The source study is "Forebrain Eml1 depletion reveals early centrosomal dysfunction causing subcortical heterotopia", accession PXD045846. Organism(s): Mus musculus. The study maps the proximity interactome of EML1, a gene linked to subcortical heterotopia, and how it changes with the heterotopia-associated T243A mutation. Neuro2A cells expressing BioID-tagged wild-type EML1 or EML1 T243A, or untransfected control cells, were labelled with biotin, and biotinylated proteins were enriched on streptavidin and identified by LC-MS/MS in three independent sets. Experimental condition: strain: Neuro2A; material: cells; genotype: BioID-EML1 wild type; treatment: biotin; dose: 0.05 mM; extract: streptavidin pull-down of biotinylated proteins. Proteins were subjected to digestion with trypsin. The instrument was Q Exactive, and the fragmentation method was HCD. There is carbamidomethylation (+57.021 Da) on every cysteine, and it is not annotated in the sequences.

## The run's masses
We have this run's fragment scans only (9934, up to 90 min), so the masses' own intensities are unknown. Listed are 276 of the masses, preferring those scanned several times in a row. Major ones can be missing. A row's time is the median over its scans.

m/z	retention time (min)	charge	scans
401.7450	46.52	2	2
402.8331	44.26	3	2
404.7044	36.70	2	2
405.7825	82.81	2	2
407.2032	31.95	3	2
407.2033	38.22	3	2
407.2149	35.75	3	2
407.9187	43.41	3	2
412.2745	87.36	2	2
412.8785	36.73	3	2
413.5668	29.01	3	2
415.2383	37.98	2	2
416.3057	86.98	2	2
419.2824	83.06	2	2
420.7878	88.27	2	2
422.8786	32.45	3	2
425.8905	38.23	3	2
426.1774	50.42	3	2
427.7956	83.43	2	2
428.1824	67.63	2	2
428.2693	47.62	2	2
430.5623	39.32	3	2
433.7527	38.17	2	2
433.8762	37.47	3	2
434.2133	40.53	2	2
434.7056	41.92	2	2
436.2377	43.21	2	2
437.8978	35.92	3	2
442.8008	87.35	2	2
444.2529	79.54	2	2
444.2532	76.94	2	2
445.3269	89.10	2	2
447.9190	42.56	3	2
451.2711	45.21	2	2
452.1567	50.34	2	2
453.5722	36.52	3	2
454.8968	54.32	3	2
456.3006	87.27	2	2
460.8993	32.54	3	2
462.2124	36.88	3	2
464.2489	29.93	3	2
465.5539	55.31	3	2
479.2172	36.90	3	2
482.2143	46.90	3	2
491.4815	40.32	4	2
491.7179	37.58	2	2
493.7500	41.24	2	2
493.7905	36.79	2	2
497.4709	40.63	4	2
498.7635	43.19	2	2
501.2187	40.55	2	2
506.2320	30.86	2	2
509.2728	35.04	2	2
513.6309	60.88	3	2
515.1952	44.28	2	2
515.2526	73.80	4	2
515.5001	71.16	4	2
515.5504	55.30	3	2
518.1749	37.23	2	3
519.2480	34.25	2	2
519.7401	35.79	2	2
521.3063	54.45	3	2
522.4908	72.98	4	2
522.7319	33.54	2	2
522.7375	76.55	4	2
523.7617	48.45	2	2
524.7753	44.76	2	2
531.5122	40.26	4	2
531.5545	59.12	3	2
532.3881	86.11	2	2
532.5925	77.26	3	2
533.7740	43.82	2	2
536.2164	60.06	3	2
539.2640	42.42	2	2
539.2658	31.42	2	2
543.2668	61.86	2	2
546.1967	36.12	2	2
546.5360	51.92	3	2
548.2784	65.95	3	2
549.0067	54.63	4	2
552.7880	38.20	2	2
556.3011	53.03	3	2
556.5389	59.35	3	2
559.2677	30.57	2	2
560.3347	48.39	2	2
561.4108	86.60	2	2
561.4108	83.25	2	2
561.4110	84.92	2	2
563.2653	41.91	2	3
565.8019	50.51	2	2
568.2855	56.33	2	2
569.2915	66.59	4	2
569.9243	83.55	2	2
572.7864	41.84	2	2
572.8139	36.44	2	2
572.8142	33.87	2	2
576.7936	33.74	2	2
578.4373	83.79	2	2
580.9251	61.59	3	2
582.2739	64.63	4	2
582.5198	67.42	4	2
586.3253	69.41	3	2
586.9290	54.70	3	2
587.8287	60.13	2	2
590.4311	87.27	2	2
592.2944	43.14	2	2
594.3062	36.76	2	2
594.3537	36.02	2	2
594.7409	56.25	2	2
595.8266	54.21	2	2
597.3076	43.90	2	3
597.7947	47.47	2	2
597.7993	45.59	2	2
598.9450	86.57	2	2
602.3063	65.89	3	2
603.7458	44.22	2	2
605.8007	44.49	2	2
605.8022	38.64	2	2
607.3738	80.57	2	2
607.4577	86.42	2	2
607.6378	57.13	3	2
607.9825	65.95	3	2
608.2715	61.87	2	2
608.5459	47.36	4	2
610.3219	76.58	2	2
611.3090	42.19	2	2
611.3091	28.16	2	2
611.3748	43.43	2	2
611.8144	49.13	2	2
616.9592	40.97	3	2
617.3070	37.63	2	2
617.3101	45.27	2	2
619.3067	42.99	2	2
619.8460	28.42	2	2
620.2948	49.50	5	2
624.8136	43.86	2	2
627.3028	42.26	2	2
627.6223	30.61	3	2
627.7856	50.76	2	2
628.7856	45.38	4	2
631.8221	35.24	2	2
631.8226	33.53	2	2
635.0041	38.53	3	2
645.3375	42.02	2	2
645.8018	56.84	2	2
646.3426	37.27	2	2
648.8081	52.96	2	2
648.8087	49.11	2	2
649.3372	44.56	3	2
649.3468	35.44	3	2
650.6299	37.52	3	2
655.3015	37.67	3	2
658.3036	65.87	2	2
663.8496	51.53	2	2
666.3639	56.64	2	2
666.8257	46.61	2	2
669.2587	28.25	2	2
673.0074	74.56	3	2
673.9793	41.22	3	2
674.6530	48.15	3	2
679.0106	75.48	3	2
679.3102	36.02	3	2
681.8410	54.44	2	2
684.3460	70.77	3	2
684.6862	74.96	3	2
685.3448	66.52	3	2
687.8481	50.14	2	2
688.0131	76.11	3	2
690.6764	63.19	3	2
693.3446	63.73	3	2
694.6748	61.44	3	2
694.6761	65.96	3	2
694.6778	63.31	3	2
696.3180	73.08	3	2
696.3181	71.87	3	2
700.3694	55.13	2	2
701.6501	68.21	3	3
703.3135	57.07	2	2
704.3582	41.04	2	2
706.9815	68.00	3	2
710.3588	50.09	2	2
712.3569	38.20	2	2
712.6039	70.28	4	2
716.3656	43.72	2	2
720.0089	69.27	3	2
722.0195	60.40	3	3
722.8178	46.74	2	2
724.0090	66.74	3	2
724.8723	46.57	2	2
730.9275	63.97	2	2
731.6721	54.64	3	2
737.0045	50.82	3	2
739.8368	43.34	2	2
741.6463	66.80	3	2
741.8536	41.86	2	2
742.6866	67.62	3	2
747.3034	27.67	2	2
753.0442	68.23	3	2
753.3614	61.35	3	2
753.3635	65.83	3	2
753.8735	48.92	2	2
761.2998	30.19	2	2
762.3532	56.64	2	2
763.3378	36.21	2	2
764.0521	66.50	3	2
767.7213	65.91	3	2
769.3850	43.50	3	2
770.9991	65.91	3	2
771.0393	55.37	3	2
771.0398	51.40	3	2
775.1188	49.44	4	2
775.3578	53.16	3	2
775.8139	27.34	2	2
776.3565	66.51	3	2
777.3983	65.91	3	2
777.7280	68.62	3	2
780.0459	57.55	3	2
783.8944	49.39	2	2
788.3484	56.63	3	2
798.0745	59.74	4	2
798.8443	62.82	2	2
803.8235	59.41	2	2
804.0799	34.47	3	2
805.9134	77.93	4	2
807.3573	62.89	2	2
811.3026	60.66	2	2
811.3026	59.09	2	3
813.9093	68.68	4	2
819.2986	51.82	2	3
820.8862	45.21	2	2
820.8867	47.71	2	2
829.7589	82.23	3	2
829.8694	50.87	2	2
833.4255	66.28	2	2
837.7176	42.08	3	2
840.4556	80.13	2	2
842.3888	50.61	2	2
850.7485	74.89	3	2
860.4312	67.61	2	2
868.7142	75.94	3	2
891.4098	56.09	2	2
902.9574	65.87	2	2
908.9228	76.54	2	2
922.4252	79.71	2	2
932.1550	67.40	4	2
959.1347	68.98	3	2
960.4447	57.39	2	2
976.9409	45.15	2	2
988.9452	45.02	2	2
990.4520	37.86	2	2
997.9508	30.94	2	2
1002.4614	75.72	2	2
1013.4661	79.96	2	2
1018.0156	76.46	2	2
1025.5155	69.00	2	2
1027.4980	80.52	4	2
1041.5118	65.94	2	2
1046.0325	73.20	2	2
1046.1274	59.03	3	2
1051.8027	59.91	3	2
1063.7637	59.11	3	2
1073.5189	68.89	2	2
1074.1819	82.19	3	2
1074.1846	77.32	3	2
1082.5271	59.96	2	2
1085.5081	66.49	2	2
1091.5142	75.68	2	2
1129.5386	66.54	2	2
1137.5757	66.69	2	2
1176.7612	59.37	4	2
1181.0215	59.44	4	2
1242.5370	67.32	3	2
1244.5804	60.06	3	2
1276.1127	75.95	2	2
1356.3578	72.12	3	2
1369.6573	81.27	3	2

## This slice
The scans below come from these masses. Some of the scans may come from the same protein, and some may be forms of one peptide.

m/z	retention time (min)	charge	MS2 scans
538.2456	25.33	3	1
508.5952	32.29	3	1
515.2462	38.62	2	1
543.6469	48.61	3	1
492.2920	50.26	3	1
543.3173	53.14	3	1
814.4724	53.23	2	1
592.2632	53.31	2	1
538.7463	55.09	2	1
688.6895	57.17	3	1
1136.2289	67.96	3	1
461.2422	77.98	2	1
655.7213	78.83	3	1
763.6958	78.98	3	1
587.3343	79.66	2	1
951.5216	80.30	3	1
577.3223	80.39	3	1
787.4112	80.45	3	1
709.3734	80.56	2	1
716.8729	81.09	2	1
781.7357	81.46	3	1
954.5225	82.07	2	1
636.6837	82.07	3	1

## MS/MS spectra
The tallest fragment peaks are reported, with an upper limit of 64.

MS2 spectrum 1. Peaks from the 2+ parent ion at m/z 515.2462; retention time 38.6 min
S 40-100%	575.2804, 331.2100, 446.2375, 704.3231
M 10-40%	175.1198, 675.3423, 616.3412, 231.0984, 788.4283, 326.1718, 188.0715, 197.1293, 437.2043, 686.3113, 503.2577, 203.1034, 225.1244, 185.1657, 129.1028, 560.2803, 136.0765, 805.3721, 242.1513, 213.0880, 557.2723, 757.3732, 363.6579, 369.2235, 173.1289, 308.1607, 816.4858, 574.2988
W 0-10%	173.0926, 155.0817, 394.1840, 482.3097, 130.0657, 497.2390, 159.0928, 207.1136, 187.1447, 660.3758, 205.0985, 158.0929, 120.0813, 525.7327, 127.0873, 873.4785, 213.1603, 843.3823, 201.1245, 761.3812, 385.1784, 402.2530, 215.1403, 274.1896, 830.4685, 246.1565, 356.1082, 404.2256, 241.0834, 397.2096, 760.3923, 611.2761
Peptide call: [Gln->pyro-Glu]-QLTEEDGVR
Confidence: 0.99
Lower-ranked matches: none close
Peak assignments: 158.09 y1-NH3, 175.12 y1, 187.14 int(LT-CO), 197.13 a2, 203.10 int(TE-CO), 207.11 b2-H2O, 213.09 int(TE-H2O), 215.14 int(LT), 225.12 b2, 231.10 int(TE), 274.19 y2, 308.16 b3-H2O, 326.17 b3, 331.21 y3, 394.18 y7-H2O++, 437.20 b4-H2O, 446.24 y4, 557.27 y5-H2O, 575.28 y5, 686.31 y6-H2O, 704.32 y6, 805.37 y7

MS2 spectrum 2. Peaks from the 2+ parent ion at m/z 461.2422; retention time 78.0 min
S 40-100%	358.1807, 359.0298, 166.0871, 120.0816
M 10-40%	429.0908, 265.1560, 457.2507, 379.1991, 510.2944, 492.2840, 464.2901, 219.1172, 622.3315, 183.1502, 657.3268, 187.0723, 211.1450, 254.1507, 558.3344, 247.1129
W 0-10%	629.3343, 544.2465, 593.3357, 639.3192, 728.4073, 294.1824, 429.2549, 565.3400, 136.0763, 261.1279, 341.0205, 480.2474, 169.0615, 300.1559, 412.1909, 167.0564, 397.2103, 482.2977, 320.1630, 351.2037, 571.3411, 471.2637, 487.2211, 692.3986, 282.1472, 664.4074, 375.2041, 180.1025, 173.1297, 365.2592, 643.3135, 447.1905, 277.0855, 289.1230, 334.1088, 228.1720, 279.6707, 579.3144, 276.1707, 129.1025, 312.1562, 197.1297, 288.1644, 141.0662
Peptide call: EGLPLM[Oxidation]VF
Confidence: 0.99
Lower-ranked matches: none close
Peak assignments: 120.08 immonium F, 166.09 y1, 169.06 b2-H2O, 187.07 b2, 265.16 y2, 282.15 b3-H2O, 300.16 b3, 358.18 int(PLM[Oxidation]), 379.20 b4-H2O, 397.21 b4, 412.19 y3, 457.25 int(PLM[Oxidation]V), 471.26 int(LPLM[Oxidation]), 482.30 a5, 492.28 b5-H2O, 510.29 b5, 558.33 y5-CH4SO, 593.34 b6-CH4SO, 622.33 y5, 629.33 a6, 639.32 b6-H2O, 657.33 b6, 692.40 b7-CH4SO

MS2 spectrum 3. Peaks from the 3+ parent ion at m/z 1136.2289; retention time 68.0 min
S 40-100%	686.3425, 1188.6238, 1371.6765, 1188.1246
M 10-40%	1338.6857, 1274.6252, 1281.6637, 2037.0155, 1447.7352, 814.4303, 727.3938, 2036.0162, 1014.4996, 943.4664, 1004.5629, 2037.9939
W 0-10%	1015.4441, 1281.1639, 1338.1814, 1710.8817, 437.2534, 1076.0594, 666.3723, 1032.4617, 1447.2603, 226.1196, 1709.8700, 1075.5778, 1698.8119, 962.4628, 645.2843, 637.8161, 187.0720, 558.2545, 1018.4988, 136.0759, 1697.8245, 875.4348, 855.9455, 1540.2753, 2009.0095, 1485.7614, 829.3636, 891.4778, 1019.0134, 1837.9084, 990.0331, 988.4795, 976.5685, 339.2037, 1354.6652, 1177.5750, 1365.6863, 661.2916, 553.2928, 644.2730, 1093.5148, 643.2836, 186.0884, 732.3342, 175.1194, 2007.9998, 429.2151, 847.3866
Peptide call: AAGEGQFANWPQGNRLPGALPPYAESPPCVVR
Confidence: 0.99
Lower-ranked matches: none close
Peak assignments: 136.08 immonium Y, 175.12 y1, 186.09 int(GQ), 187.07 int(GE), 226.12 int(PQ), 339.20 int(LPGA), 429.22 int(PPYA), 558.25 int(PPYAE), 637.82 y11++, 643.28 b7-H2O, 644.27 b7-NH3, 661.29 b7, 666.37 int(PQGNRL), 686.34 y12++, 727.39 y6, 732.33 b8, 814.43 y7, 943.47 y8, 990.03 y18++, 1014.50 y9, 1015.44 b10-NH3, 1018.50 b20++, 1032.46 b10, 1075.58 y20++, 1177.58 y10, 1188.12 y22++, 1188.62 y22++ M+1, 1274.63 y11, 1281.16 y23++, 1281.66 y23++ M+1, 1338.18 y24++, 1338.69 y24++ M+1, 1354.67 y12-NH3, 1371.68 y12, 1697.82 b16, 1709.87 y16, 1710.88 y16 M+1, 2036.02 b20, 2037.02 b20 M+1

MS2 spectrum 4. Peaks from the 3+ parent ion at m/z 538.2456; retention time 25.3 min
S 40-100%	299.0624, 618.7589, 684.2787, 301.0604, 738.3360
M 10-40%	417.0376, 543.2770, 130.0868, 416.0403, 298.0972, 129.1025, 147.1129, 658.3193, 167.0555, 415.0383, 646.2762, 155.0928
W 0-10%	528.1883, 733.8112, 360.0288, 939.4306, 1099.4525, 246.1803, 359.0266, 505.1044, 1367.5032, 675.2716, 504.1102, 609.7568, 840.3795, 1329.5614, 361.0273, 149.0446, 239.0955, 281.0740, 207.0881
Peptide call: HCTEPDRPNEMVK
Confidence: 0.99
Lower-ranked matches: none close
Peak assignments: 129.10 y1-H2O, 130.09 y1-NH3, 147.11 y1, 246.18 y2, 298.10 b2, 528.19 b4, 543.28 y9++, 609.76 b10-H2O++, 618.76 b10++, 658.32 y11++, 675.27 b11-H2O++, 684.28 b11++, 733.81 b12++, 738.34 y12++

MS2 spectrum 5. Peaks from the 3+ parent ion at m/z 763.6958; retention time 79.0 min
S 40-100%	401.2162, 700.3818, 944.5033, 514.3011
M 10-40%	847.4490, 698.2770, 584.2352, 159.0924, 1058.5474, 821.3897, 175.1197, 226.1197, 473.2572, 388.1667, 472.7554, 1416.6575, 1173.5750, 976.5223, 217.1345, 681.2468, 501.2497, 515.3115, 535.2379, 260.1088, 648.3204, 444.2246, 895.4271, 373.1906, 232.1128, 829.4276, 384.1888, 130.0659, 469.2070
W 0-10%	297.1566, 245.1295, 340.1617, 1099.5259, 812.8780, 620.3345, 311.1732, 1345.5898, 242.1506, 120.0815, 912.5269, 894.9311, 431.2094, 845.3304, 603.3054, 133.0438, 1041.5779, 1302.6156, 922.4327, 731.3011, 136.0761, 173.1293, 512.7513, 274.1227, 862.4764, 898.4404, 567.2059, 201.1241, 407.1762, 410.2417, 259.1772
Peptide call: GAICVFPQNEDNPFWIPER
Confidence: 0.99
Lower-ranked matches: none close
Peak assignments: 120.08 immonium F, 133.04 immonium C(cam), 159.09 immonium W, 175.12 y1, 217.13 int(FP-CO), 226.12 int(PQ), 232.11 int(CV-CO), 242.15 b3, 245.13 int(FP), 260.11 int(CV), 274.12 int(IC), 340.16 int(PQN), 373.19 int(ICV), 384.19 y3-NH3, 401.22 y3, 407.18 int(CVF), 431.21 int(PFW), 469.21 int(PQNE), 472.76 y7++, 473.26 a5, 501.25 b5, 514.30 y4, 584.24 int(PQNED), 648.32 b6, 698.28 int(PQNEDN), 700.38 y5, 812.88 y13-NH3++, 821.39 y13++, 847.45 y6, 894.93 y14++, 895.43 y14++ M+1, 944.50 y7, 1058.55 y8, 1173.58 y9, 1302.62 y10, 1345.59 b12, 1416.66 y11

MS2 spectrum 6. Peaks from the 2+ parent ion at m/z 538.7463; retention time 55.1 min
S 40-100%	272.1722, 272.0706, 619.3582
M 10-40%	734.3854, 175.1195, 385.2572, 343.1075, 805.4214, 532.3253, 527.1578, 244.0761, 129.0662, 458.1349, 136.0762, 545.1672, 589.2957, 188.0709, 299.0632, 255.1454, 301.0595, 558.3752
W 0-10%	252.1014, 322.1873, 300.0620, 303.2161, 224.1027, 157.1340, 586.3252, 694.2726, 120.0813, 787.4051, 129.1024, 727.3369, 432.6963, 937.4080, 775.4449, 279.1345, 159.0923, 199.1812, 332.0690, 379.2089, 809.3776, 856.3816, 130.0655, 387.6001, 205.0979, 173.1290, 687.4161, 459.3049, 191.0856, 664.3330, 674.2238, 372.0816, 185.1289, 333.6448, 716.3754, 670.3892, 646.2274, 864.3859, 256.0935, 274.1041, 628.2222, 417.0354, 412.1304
Peptide call: [Gln->pyro-Glu]-QCADSFIPR
Confidence: 0.99
Lower-ranked matches: none close
Peak assignments: 120.08 immonium F, 175.12 y1, 244.08 a2, 255.15 y2-NH3, 256.09 int(ADS-H2O), 272.07 b2, 272.17 y2, 274.10 int(ADS), 343.11 b3, 385.26 y3, 458.13 b4, 527.16 b5-H2O, 532.33 y4, 545.17 b5, 619.36 y5, 674.22 b6-H2O, 716.38 y6-H2O, 734.39 y6, 787.41 y7-H2O, 805.42 y7

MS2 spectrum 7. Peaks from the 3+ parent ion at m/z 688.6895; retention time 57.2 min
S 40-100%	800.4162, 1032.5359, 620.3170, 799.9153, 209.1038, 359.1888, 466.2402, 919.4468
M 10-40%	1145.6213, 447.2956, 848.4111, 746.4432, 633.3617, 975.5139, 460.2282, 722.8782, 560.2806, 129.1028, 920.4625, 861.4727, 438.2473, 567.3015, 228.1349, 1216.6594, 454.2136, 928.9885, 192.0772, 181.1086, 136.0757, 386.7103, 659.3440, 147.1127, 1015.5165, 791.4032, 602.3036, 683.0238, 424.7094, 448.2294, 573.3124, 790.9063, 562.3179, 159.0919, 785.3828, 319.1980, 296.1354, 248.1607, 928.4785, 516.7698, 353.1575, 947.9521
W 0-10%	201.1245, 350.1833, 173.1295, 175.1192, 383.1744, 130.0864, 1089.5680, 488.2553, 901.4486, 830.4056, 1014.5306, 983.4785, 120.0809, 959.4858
Peptide call: AHSGLPGPMALGNDLADKATK
Confidence: 0.99
Lower-ranked matches: none close
Peak assignments: 129.10 y1-H2O, 130.09 y1-NH3, 147.11 y1, 181.11 a2, 209.10 b2, 248.16 y2, 296.14 b3, 319.20 y3, 350.18 b8-H2O++, 353.16 b4, 359.19 b8++, 383.17 int(PGPM), 424.71 b9++, 438.25 a5, 447.30 y4, 448.23 b5-H2O, 454.21 int(PGPMA), 460.23 b10++, 466.24 b5, 488.26 y9++, 516.77 b11++, 562.32 y5, 567.30 int(PGPMAL), 573.31 y11++, 602.30 b13++, 620.32 b7, 633.36 y6, 683.02 precursor-NH3+++, 722.88 y14++, 746.44 y7, 790.91 y16-H2O++, 791.40 y16-NH3++, 799.92 y16++, 800.42 y16++ M+1, 830.41 b9-H2O, 848.41 b9, 861.47 y8, 919.45 b10, 928.48 y19++, 928.99 y19++ M+1, 959.49 b20++, 975.51 y9, 1014.53 b11-H2O, 1015.52 y10-NH3, 1032.54 b11, 1145.62 y11, 1216.66 y12

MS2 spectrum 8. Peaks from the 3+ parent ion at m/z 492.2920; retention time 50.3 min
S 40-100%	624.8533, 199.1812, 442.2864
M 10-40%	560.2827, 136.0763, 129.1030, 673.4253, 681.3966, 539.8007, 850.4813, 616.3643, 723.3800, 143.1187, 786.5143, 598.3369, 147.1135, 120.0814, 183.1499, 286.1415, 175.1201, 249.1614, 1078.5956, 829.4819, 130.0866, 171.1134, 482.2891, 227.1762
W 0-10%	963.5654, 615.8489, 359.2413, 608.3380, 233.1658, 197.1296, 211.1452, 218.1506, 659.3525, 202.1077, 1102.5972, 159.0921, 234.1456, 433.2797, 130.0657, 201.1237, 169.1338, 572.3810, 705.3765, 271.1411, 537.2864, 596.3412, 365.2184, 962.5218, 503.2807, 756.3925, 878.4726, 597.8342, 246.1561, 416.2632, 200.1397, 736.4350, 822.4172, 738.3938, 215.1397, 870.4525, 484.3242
Peptide call: IIGIDINKDKFAK
Confidence: 0.95
Lower-ranked matches: none close
Peak assignments: 120.08 immonium F, 129.10 y1-H2O, 130.09 y1-NH3, 143.12 int(IG-CO), 147.11 y1, 171.11 int(IG), 199.18 a2, 200.14 y2-H2O, 201.12 y2-NH3, 218.15 y2, 227.18 b2, 286.14 int(GID), 365.22 y3, 482.29 y8++, 539.80 y9++, 596.34 y10++, 608.34 y5, 615.85 y11-H2O++, 624.85 y11++, 681.40 y12++, 736.44 y6, 850.48 y7, 963.57 y8, 1078.60 y9

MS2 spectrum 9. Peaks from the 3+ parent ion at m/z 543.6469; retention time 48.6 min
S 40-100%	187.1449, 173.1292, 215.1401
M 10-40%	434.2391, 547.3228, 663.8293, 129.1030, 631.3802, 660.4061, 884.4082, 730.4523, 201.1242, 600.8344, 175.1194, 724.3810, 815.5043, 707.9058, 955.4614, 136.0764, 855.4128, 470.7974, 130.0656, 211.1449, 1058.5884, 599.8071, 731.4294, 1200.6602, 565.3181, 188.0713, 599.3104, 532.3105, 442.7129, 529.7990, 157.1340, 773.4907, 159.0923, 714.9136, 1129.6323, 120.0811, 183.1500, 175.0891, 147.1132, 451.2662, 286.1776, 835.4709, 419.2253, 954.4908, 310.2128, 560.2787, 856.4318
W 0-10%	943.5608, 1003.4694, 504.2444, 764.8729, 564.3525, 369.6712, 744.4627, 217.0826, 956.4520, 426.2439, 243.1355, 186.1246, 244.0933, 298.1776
Peptide call: TLTLAAN[Deamidated]QALQKVEK
Confidence: 0.98
Lower-ranked matches: none close
Peak assignments: 129.10 y1-H2O, 147.11 y1, 187.14 a2, 215.14 b2, 286.18 int(TLA), 298.18 b3-H2O, 529.80 y9++, 565.32 y10++, 600.83 y11++, 631.38 y5, 707.91 y13++, 744.46 y6, 815.50 y7, 943.56 y8, 1058.59 y9, 1129.63 y10, 1200.66 y11

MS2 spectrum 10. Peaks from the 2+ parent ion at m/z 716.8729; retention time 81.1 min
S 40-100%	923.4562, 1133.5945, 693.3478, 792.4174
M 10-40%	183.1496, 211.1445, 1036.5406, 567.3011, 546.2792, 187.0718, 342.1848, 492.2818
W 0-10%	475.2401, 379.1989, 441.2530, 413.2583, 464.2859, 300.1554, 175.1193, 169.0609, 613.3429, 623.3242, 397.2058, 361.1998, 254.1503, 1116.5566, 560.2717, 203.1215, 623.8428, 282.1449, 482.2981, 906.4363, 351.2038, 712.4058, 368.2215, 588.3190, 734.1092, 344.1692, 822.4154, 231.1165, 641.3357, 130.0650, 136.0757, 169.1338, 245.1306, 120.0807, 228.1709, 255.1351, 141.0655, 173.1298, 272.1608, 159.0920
Relative to scan 2, this peptide measures about 511.26 Da heavier. The peaks in common include that scan's b2, b3 and b4. Moved by the same mass: that scan's y3 to 923.46 (y7 here), y5 to 1133.59 (y9 here).
Peptide call: EGLPLMVFANWR
Confidence: 0.99
Lower-ranked matches: none close
Peak assignments: 120.08 immonium F, 159.09 immonium W, 169.06 b2-H2O, 175.12 y1, 183.15 int(LP-CO), 187.07 b2, 203.12 int(MV-CO), 211.14 int(LP), 231.12 int(MV), 245.13 int(LM), 272.16 a3, 282.14 b3-H2O, 300.16 b3, 342.18 int(PLM), 344.17 y2-NH3, 361.20 y2, 379.20 b4-H2O, 397.21 b4, 441.25 int(PLMV), 475.24 y3, 492.28 b5-H2O, 546.28 y4, 567.30 y9++, 588.32 int(PLMVF), 613.34 a6, 623.32 b6-H2O, 623.84 y10++, 641.34 b6, 693.35 y5, 792.42 y6, 906.44 y7-NH3, 923.46 y7, 1036.54 y8, 1133.59 y9

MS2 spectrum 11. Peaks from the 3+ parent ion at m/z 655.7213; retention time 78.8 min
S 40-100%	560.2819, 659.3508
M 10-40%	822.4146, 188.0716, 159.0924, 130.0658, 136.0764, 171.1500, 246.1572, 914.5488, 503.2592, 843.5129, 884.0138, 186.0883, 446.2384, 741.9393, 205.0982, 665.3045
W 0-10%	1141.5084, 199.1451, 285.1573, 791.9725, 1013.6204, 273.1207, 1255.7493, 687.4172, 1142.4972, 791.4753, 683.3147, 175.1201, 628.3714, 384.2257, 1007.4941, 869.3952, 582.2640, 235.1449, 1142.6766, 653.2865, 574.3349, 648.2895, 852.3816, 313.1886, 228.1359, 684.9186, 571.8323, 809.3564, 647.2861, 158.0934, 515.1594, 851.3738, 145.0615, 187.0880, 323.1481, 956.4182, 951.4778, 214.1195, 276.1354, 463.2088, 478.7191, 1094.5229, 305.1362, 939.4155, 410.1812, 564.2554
Peptide call: VVNAVNLLEVAGVIKPSSR
Confidence: 0.99
Lower-ranked matches: none close
Peak assignments: 158.09 y1-NH3, 171.15 a2, 175.12 y1, 199.15 b2, 228.14 int(VAG), 285.16 int(VNA), 313.19 b3, 384.23 b4, 446.24 y4, 571.83 y11++, 574.33 y5, 628.37 y12++, 684.92 y13++, 687.42 y6, 741.94 y14++, 791.48 y15++, 791.97 y15++ M+1, 843.51 y8, 884.01 y17++, 914.55 y9, 1013.62 y10, 1255.75 y12

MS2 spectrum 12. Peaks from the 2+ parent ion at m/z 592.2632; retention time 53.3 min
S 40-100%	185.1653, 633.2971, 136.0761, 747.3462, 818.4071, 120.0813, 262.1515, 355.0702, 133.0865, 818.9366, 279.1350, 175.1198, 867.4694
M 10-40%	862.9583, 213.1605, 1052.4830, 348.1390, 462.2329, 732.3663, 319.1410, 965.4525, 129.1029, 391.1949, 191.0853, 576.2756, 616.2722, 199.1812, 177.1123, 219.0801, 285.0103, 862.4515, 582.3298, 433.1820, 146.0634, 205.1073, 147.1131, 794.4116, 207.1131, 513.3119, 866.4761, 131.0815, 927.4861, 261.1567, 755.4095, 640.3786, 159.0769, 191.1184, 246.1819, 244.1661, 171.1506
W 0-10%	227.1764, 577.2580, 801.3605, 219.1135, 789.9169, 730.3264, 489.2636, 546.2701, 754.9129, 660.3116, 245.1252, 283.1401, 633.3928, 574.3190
Peptide call: MSFASNLNHY
Confidence: 0.99
Lower-ranked matches: none close
Peak assignments: 120.08 immonium F, 136.08 immonium Y, 191.09 a2, 219.08 b2, 319.14 y2, 348.14 b3-H2O, 433.18 y3, 546.27 y4, 660.31 y5, 730.33 y6-NH3, 747.35 y6, 801.36 y7-NH3, 965.45 y8, 1052.48 y9

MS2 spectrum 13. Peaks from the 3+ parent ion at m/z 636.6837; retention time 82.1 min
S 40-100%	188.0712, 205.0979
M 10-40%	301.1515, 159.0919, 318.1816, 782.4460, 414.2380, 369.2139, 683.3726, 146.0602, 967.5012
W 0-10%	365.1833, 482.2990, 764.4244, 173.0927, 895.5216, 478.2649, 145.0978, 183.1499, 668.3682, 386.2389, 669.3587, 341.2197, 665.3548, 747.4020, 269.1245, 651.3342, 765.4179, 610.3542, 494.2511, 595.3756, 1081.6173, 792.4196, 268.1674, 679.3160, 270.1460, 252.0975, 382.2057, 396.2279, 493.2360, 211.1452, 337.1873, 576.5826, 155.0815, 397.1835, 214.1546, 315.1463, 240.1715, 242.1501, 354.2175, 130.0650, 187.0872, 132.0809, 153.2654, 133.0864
Peptide call: TAQLPTAVLWQNGPLLW
Confidence: 0.99
Lower-ranked matches: none close
Peak assignments: 145.10 a2, 155.08 b2-H2O, 159.09 immonium W, 173.09 b2, 183.15 int(LP-CO), 187.09 y1-H2O, 205.10 y1, 211.15 int(LP), 214.15 int(QL-CO), 242.15 int(QL), 268.17 int(GPL), 269.12 int(NGP), 270.15 int(PTA), 301.15 b3, 315.15 int(WQ), 318.18 y2, 369.21 int(PTAV), 386.24 a4, 396.23 b4-H2O, 397.18 int(QNGP), 414.24 b4, 482.30 int(PTAVL), 665.35 b7-H2O, 683.37 b7, 764.42 b8-H2O, 765.42 b8-NH3, 782.45 b8, 895.52 b9, 1081.62 b10

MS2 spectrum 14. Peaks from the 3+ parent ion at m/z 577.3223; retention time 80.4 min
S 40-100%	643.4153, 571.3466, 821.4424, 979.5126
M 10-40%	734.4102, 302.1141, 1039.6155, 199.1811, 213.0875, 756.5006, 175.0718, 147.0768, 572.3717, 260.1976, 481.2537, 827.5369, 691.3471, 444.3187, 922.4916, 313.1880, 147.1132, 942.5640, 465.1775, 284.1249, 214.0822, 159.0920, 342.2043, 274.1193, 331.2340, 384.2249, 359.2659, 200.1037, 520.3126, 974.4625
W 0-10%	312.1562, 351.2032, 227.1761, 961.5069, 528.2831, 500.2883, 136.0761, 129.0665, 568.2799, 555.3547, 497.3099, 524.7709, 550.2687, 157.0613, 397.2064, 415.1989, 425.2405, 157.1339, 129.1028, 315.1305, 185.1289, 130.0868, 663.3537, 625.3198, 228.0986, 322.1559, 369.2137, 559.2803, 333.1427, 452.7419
Peptide call: IIDWYPDAIAQLALK
Confidence: 0.99
Lower-ranked matches: none close
Peak assignments: 129.10 y1-H2O, 130.09 y1-NH3, 136.08 immonium Y, 147.11 y1, 159.09 immonium W, 199.18 a2, 227.18 b2, 260.20 y2, 284.12 int(PDA), 313.19 int(IAQ), 331.23 y3, 342.20 b3, 384.22 int(AIAQ), 397.21 int(PDAI), 415.20 int(IDW), 444.32 y4, 465.18 int(DWY), 500.29 a4, 520.31 y10++, 528.28 b4, 555.35 y5-NH3, 643.42 y6, 663.35 a5, 691.35 b5, 756.50 y7, 827.54 y8, 942.56 y9, 974.46 b8, 1039.62 y10
Another precursor seems to contribute: SSGTSYPDVLK (2+), giving 175.07 b2, 333.14 b4, 359.27 y3, 571.35 y5, 734.41 y6, 821.44 y7, 922.49 y8, 979.51 y9

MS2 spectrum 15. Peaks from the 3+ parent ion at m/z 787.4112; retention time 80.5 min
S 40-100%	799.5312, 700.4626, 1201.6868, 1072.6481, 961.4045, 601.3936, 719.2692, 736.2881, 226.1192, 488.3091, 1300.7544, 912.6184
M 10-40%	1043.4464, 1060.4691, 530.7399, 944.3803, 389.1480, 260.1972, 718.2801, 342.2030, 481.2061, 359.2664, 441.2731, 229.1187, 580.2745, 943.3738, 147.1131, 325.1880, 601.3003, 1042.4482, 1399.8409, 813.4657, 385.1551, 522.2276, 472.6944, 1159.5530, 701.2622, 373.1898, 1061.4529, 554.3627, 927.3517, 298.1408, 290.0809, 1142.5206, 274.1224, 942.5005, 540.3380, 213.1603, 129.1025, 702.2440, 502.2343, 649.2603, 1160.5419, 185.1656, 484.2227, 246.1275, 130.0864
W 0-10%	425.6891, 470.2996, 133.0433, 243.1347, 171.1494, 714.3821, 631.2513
Peptide call: QYNENSPQVVECLVVLEVLK
Confidence: 0.99
Lower-ranked matches: none close
Peak assignments: 129.10 y1-H2O, 130.09 y1-NH3, 133.04 immonium C(cam), 147.11 y1, 185.17 int(LV-CO), 213.16 int(LV), 226.12 int(PQ), 229.12 int(VE), 243.13 int(LE), 260.20 y2, 274.12 b2-H2O, 290.08 int(EC), 325.19 int(PQV), 342.20 int(VLE), 359.27 y3, 373.19 int(CLV), 389.15 b3-NH3, 441.27 int(VVLE), 470.30 y4-H2O, 488.31 y4, 502.23 int(VECL), 601.39 y5, 631.25 b5-H2O, 649.26 b5, 700.46 y6, 718.28 b6-H2O, 719.27 b6-NH3, 736.29 b6, 799.53 y7, 912.62 y8, 944.38 b8-NH3, 961.40 b8, 1043.45 b9-NH3, 1060.47 b9, 1072.65 y9, 1142.52 b10-NH3, 1201.69 y10, 1300.75 y11

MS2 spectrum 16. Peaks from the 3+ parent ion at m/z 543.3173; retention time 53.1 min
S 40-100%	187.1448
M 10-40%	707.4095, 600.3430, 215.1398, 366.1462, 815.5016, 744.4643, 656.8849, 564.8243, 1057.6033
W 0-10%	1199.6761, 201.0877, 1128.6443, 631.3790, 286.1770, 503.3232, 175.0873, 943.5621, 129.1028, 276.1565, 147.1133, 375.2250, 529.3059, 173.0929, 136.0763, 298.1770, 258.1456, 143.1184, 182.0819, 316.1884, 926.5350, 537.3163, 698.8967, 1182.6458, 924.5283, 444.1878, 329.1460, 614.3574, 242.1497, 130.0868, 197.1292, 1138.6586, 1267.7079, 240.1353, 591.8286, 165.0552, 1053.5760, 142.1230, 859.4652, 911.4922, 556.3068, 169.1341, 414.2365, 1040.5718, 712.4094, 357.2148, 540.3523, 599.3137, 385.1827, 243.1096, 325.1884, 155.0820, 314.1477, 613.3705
Against scan 9, this peptide measures about 0.99 Da lighter. Recurring here: scan 9's b2, y1, y5, y6, y7 and y8. Moved by the same mass, divided by the ion's charge: that scan's y9 to 1057.60, y9++ to 529.31, y10 to 1128.64, y10++ to 564.82, y11 to 1199.68.
Peptide call: TLTLAANQALQKVEK
Confidence: 0.99
Lower-ranked matches: none close
Peak assignments: 129.10 y1-H2O, 130.09 y1-NH3, 147.11 y1, 187.14 a2, 197.13 b2-H2O, 215.14 b2, 242.15 int(LQ), 243.11 int(NQ), 258.15 y2-H2O, 276.16 y2, 286.18 int(TLA), 298.18 b3-H2O, 314.15 int(ANQ), 316.19 b3, 357.21 y3-H2O, 375.23 y3, 385.18 int(AANQ), 503.32 y4, 529.31 y9++, 537.32 precursor-H2O+++, 556.31 y10-NH3++, 564.82 y10++, 591.83 y11-NH3++, 600.34 y11++, 613.37 y5-H2O, 614.36 y5-NH3, 631.38 y5, 656.88 y12++, 698.90 y13-NH3++, 707.41 y13++, 744.46 y6, 815.50 y7, 926.54 y8-NH3, 943.56 y8, 1040.57 y9-NH3, 1057.60 y9, 1128.64 y10, 1182.65 y11-NH3, 1199.68 y11

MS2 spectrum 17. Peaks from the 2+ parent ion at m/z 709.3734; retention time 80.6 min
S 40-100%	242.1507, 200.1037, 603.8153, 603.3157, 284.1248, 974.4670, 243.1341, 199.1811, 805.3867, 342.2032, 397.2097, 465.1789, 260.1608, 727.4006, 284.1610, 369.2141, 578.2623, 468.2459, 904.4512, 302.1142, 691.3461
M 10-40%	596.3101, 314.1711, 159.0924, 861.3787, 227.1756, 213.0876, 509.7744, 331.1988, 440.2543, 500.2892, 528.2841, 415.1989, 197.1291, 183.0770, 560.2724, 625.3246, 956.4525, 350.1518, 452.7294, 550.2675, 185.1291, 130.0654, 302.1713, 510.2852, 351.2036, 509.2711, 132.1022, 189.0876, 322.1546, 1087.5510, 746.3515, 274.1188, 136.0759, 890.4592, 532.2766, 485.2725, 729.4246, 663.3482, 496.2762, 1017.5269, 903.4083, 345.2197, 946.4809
Compared with scan 14, the neutral mass is about 312.21 Da lighter. The peaks in common include that scan's b2, b3, b4, b5 and b8. Shifted by that mass: scan 14's y4 to 132.10 (y1 here), y6 to 331.20 (y3 here), y10 to 727.40 (y7 here).
Peptide call: IIDWYPDAIAQL
Confidence: 0.99
Lower-ranked matches: none close
Peak assignments: 132.10 y1, 136.08 immonium Y, 159.09 immonium W, 199.18 a2, 227.18 b2, 242.15 y2-H2O, 243.13 y2-NH3, 260.16 y2, 284.12 int(PDA), 314.17 y3-NH3, 331.20 y3, 342.20 b3, 397.21 int(PDAI), 415.20 int(IDW), 465.18 int(DWY), 468.25 int(PDAIA), 500.29 a4, 528.28 b4, 578.26 int(IDWY), 663.35 a5, 691.35 b5, 727.40 y7, 890.46 y8, 956.45 b8-H2O, 974.47 b8, 1087.55 b9

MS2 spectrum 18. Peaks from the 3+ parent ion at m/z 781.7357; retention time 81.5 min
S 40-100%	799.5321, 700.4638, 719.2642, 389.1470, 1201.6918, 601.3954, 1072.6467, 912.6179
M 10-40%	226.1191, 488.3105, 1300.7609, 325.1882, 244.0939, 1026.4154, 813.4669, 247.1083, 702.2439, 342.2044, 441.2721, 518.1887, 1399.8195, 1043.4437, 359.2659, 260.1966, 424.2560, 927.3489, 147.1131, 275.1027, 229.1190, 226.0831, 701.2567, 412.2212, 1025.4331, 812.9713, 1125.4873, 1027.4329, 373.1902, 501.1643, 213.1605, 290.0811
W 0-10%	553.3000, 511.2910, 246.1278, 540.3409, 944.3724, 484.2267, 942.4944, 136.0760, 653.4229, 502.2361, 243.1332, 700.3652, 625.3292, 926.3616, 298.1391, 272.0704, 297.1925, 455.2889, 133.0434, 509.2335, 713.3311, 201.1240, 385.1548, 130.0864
Compared with scan 15, the neutral mass is about 17.03 Da lighter. Recurring here: that scan's y4, y5, y6, y7, y8, y9, y10 and y11. Moved by the same mass: that scan's b6 to 719.26, b8 to 944.37, b9 to 1043.44.
Peptide call: [Gln->pyro-Glu]-QYNENSPQVVECLVVLEVLK
Confidence: 0.99
Lower-ranked matches: none close
Peak assignments: 130.09 y1-NH3, 133.04 immonium C(cam), 136.08 immonium Y, 147.11 y1, 201.12 int(VE-CO), 213.16 int(LV), 226.08 int(NE-H2O), 226.12 int(PQ), 229.12 int(VE), 243.13 int(LE), 244.09 int(NE), 247.11 a2, 260.20 y2, 272.07 int(EC-H2O), 275.10 b2, 290.08 int(EC), 325.19 int(PQV), 342.20 int(VLE), 359.27 y3, 373.19 int(CLV), 389.15 b3, 412.22 int(SPQV), 424.26 int(PQVV), 441.27 int(VVLE), 455.29 int(LEVL), 488.31 y4, 501.16 b4-NH3, 502.24 int(VECL), 518.19 b4, 553.30 int(PQVVE), 601.40 y5, 700.46 y6, 701.26 b6-H2O, 702.24 b6-NH3, 713.33 int(PQVVEC), 719.26 b6, 799.53 y7, 812.97 y14++, 912.62 y8, 926.36 b8-H2O, 927.35 b8-NH3, 944.37 b8, 1025.43 b9-H2O, 1026.42 b9-NH3, 1043.44 b9, 1072.65 y9, 1125.49 b10-NH3, 1201.69 y10, 1300.76 y11, 1399.82 y12

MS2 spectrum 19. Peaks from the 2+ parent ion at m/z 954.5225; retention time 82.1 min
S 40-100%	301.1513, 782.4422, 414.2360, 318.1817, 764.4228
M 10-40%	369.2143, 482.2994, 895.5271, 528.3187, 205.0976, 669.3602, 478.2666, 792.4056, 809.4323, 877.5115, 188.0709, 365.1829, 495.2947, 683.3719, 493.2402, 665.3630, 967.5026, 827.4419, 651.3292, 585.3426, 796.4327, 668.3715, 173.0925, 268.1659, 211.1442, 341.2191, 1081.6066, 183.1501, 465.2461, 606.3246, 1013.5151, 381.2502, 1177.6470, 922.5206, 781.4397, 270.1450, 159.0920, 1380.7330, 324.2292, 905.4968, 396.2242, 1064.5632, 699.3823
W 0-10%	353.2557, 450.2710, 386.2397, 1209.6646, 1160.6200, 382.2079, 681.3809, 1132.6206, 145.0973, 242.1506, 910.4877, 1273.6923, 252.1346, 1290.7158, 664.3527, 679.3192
The same neutral mass as scan 13, in a different charge state and at about the same time. Shared peaks include scan 13's b3, b4, b7, b8, b9, b10, y1 and y2.
Peptide call: TAQLPTAVLWQNGPLLW
Confidence: 0.99
Lower-ranked matches: none close
Peak assignments: 145.10 a2, 159.09 immonium W, 173.09 b2, 183.15 int(LP-CO), 205.10 y1, 211.14 int(LP), 242.15 int(QL), 252.13 int(PTA-H2O), 268.17 int(GPL), 270.15 int(PTA), 301.15 b3, 318.18 y2, 324.23 int(PLL), 369.21 int(PTAV), 381.25 int(GPLL), 382.21 int(NGPL), 386.24 a4, 396.22 b4-H2O, 414.24 b4, 482.30 int(PTAVL), 528.32 y4, 585.34 y5, 665.36 b7-H2O, 683.37 b7, 699.38 y6, 782.44 b8, 827.44 y7, 877.51 b9-H2O, 895.53 b9, 1013.52 y8, 1081.61 b10, 1209.66 b11, 1380.73 b13

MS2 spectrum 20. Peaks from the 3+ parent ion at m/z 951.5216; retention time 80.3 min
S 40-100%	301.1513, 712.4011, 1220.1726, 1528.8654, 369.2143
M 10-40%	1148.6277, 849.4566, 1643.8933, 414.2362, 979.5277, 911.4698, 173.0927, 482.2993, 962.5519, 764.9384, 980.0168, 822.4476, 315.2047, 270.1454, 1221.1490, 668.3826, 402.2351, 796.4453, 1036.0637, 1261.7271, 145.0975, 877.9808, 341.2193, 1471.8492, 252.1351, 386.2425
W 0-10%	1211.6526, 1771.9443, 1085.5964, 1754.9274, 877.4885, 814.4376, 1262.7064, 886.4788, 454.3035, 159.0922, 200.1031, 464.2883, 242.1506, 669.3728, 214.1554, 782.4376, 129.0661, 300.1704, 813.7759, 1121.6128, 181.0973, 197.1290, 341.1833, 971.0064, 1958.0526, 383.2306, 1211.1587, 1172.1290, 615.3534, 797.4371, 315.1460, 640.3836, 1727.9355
Compared with scan 19, this peptide measures about 944.51 Da heavier. Shared peaks include scan 19's b2, b3, b4 and b8. Shifted by that mass: that scan's y6 to 1643.89 (y15 here), y7 to 1771.94 (y16 here), y8 to 1958.05 (y17 here).
Peptide call: TAQLPTAVLWQN[Deamidated]GPLLWIHPNVSPAK
Confidence: 0.99
Lower-ranked matches: none close
Peak assignments: 145.10 a2, 159.09 immonium W, 173.09 b2, 200.10 int(AQ), 242.15 y5-H2O++, 252.14 int(PTA-H2O), 270.15 int(PTA), 300.17 int(LW), 301.15 b3, 315.15 int(WQ), 315.20 y3, 369.21 int(PTAV), 383.23 int(LPTA), 386.24 a4, 402.24 y4, 414.24 b4, 482.30 int(PTAVL), 615.35 y6, 668.38 int(PTAVLW), 712.40 y7, 764.94 y14++, 782.44 b8, 822.45 y15++, 849.46 y8, 877.49 y16-H2O++, 877.98 y16-NH3++, 886.48 y16++, 962.55 y9, 971.01 y17-NH3++, 979.53 y17++, 1036.06 y18++, 1085.60 y19++, 1148.63 y10, 1211.16 y22-H2O++, 1211.65 y22-NH3++, 1220.17 y22++, 1261.73 y11, 1471.85 y13, 1528.87 y14, 1643.89 y15, 1754.93 y16-NH3, 1771.94 y16, 1958.05 y17

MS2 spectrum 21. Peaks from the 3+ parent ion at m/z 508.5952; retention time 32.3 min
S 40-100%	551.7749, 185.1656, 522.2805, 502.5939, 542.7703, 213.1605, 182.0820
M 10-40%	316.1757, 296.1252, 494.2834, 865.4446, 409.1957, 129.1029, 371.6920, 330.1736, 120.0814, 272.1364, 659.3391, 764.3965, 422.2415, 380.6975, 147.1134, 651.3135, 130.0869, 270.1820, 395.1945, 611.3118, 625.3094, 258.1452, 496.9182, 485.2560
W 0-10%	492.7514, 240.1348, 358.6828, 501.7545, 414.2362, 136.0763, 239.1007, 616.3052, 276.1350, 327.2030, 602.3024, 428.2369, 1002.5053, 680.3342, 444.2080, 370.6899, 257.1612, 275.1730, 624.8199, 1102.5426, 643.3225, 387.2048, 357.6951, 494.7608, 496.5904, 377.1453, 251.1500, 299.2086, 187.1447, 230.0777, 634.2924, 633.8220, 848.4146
Peptide call: RDHLHTLNDFQK
Confidence: 0.99
Lower-ranked matches: none close
Peak assignments: 120.08 immonium F, 129.10 y1-H2O, 130.09 y1-NH3, 147.11 y1, 230.08 int(ND), 251.15 int(HL), 257.16 y2-H2O, 258.15 y2-NH3, 272.14 b2, 275.17 y2, 276.14 int(FQ), 330.17 b5++, 371.69 b6-H2O++, 377.15 int(NDF), 380.70 b6++, 409.20 b3, 422.24 y3, 428.24 b7-H2O++, 444.21 int(TLND), 485.26 b8-H2O++, 492.75 y8-H2O++, 494.28 a4, 501.75 y8++, 502.59 precursor-H2O+++, 522.28 b4, 542.77 b9-H2O++, 551.77 b9++, 616.31 b10-H2O++, 625.31 b10++, 651.31 y5, 659.34 b5, 680.33 b11-H2O++, 764.40 y6, 848.41 y7-NH3, 865.44 y7, 1002.51 y8, 1102.54 b9

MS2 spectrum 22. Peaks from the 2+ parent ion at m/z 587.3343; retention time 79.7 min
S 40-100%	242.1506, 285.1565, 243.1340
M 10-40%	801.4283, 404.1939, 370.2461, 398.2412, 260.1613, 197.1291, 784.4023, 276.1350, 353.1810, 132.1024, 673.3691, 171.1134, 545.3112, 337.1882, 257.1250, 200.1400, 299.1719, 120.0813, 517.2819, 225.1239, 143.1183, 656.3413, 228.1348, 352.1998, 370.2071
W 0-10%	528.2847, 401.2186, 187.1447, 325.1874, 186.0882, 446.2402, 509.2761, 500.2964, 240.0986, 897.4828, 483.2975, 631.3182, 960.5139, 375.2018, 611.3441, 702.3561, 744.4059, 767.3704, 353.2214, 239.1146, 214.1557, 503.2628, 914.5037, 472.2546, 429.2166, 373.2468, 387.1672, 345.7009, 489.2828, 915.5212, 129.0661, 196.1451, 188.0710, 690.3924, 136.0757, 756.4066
Peptide call: VANIFQQIQL
Confidence: 0.99
Lower-ranked matches: none close
Peak assignments: 120.08 immonium F, 132.10 y1, 143.12 a2, 171.11 b2, 242.15 y2-H2O, 243.13 y2-NH3, 260.16 y2, 285.16 b3, 299.17 int(ANI), 370.21 int(QQI), 370.25 a4, 373.25 y3, 375.20 int(NIF), 398.24 b4, 404.19 int(FQQ), 446.24 int(ANIF), 483.30 y4-H2O, 503.26 int(NIFQ), 517.28 int(IFQQ), 528.28 b5-NH3, 545.31 b5, 656.34 b6-NH3, 673.37 b6, 784.40 b7-NH3, 801.43 b7, 897.48 b8-NH3

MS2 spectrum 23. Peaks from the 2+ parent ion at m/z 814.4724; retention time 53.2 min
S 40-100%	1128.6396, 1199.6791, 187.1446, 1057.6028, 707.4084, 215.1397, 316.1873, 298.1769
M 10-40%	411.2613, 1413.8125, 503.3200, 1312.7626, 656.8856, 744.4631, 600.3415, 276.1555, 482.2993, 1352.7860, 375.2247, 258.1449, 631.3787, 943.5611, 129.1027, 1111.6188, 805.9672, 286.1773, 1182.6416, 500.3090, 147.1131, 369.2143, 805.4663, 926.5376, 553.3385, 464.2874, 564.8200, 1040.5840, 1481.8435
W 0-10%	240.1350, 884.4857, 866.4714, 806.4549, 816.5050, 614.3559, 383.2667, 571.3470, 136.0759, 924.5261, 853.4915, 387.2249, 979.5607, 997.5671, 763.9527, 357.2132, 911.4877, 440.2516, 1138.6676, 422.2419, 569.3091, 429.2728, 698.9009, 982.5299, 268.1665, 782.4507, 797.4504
The same neutral mass as scan 16, in a different charge state and at about the same time. Shared peaks include scan 16's y8, y9, y10, y10++, y11, y11++, y12++ and y13++.
Peptide call: TLTLAANQALQKVEK
Confidence: 0.99
Lower-ranked matches: none close
Peak assignments: 129.10 y1-H2O, 147.11 y1, 187.14 a2, 215.14 b2, 258.14 y2-H2O, 268.17 int(TLA-H2O), 276.16 y2, 286.18 int(TLA), 298.18 b3-H2O, 316.19 b3, 357.21 y3-H2O, 375.22 y3, 411.26 b4-H2O, 429.27 b4, 482.30 b5-H2O, 500.31 b5, 503.32 y4, 553.34 b6-H2O, 564.82 y10++, 571.35 b6, 600.34 y11++, 614.36 y5-NH3, 631.38 y5, 656.89 y12++, 698.90 y13-NH3++, 707.41 y13++, 744.46 y6, 763.95 y14++, 805.47 precursor-H2O++, 805.97 precursor-NH3++, 866.47 b9-H2O, 884.49 b9, 926.54 y8-NH3, 943.56 y8, 979.56 b10-H2O, 997.57 b10, 1040.58 y9-NH3, 1057.60 y9, 1111.62 y10-NH3, 1128.64 y10, 1182.64 y11-NH3, 1199.68 y11, 1312.76 y12, 1352.79 b13, 1413.81 y13, 1481.84 b14

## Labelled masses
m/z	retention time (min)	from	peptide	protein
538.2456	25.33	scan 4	HCTEPDRPNEMVK	a variant or close relative of gag-pol
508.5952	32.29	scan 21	RDHLHTLNDFQK	gag-pol
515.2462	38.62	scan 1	[Gln->pyro-Glu]-QLTEEDGVR	Acaca
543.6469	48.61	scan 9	TLTLAAN[Deamidated]QALQKVEK	gag-pol
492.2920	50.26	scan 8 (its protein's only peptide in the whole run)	IIGIDINKDKFAK	Adh5 (rests on one peptide)
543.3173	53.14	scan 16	TLTLAANQALQKVEK	gag-pol
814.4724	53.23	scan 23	TLTLAANQALQKVEK	gag-pol
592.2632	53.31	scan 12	MSFASNLNHY	Acaca
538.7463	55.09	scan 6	[Gln->pyro-Glu]-QCADSFIPR	gag-pol
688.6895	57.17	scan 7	AHSGLPGPMALGNDLADKATK	gag-pol
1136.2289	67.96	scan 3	AAGEGQFANWPQGNRLPGALPPYAESPPCVVR	gag-pol
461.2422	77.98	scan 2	EGLPLM[Oxidation]VF	Acaca
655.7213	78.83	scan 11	VVNAVNLLEVAGVIKPSSR	gag-pol
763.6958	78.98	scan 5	GAICVFPQNEDNPFWIPER	a variant or close relative of gag-pol
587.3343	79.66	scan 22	VANIFQQIQL	gag-pol
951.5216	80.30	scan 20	TAQLPTAVLWQN[Deamidated]GPLLWIHPNVSPAK	gag-pol
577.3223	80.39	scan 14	IIDWYPDAIAQLALK	gag-pol
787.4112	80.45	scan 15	QYNENSPQVVECLVVLEVLK	gag-pol
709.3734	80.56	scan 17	IIDWYPDAIAQL	gag-pol
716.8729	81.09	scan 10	EGLPLMVFANWR	Acaca
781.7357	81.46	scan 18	[Gln->pyro-Glu]-QYNENSPQVVECLVVLEVLK	gag-pol
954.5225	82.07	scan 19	TAQLPTAVLWQNGPLLW	gag-pol
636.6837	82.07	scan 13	TAQLPTAVLWQNGPLLW	gag-pol

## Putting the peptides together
- Scans 1, 2, 10 and 12: 4 peptides of Acetyl-CoA carboxylase 1 (Acaca, Q5SWU9). These scans cover residues 1199-1208, 2035-2046 and 2276-2284 of its 2345 residues.
- Scans 3, 4, 5, 6, 7, 9, 11, 13, 14, 15, 16, 17, 18, 19, 20, 21, 22 and 23: 14 peptides of Putative gag-pol protein (gag-pol, Q1W5W7) or of its close relatives.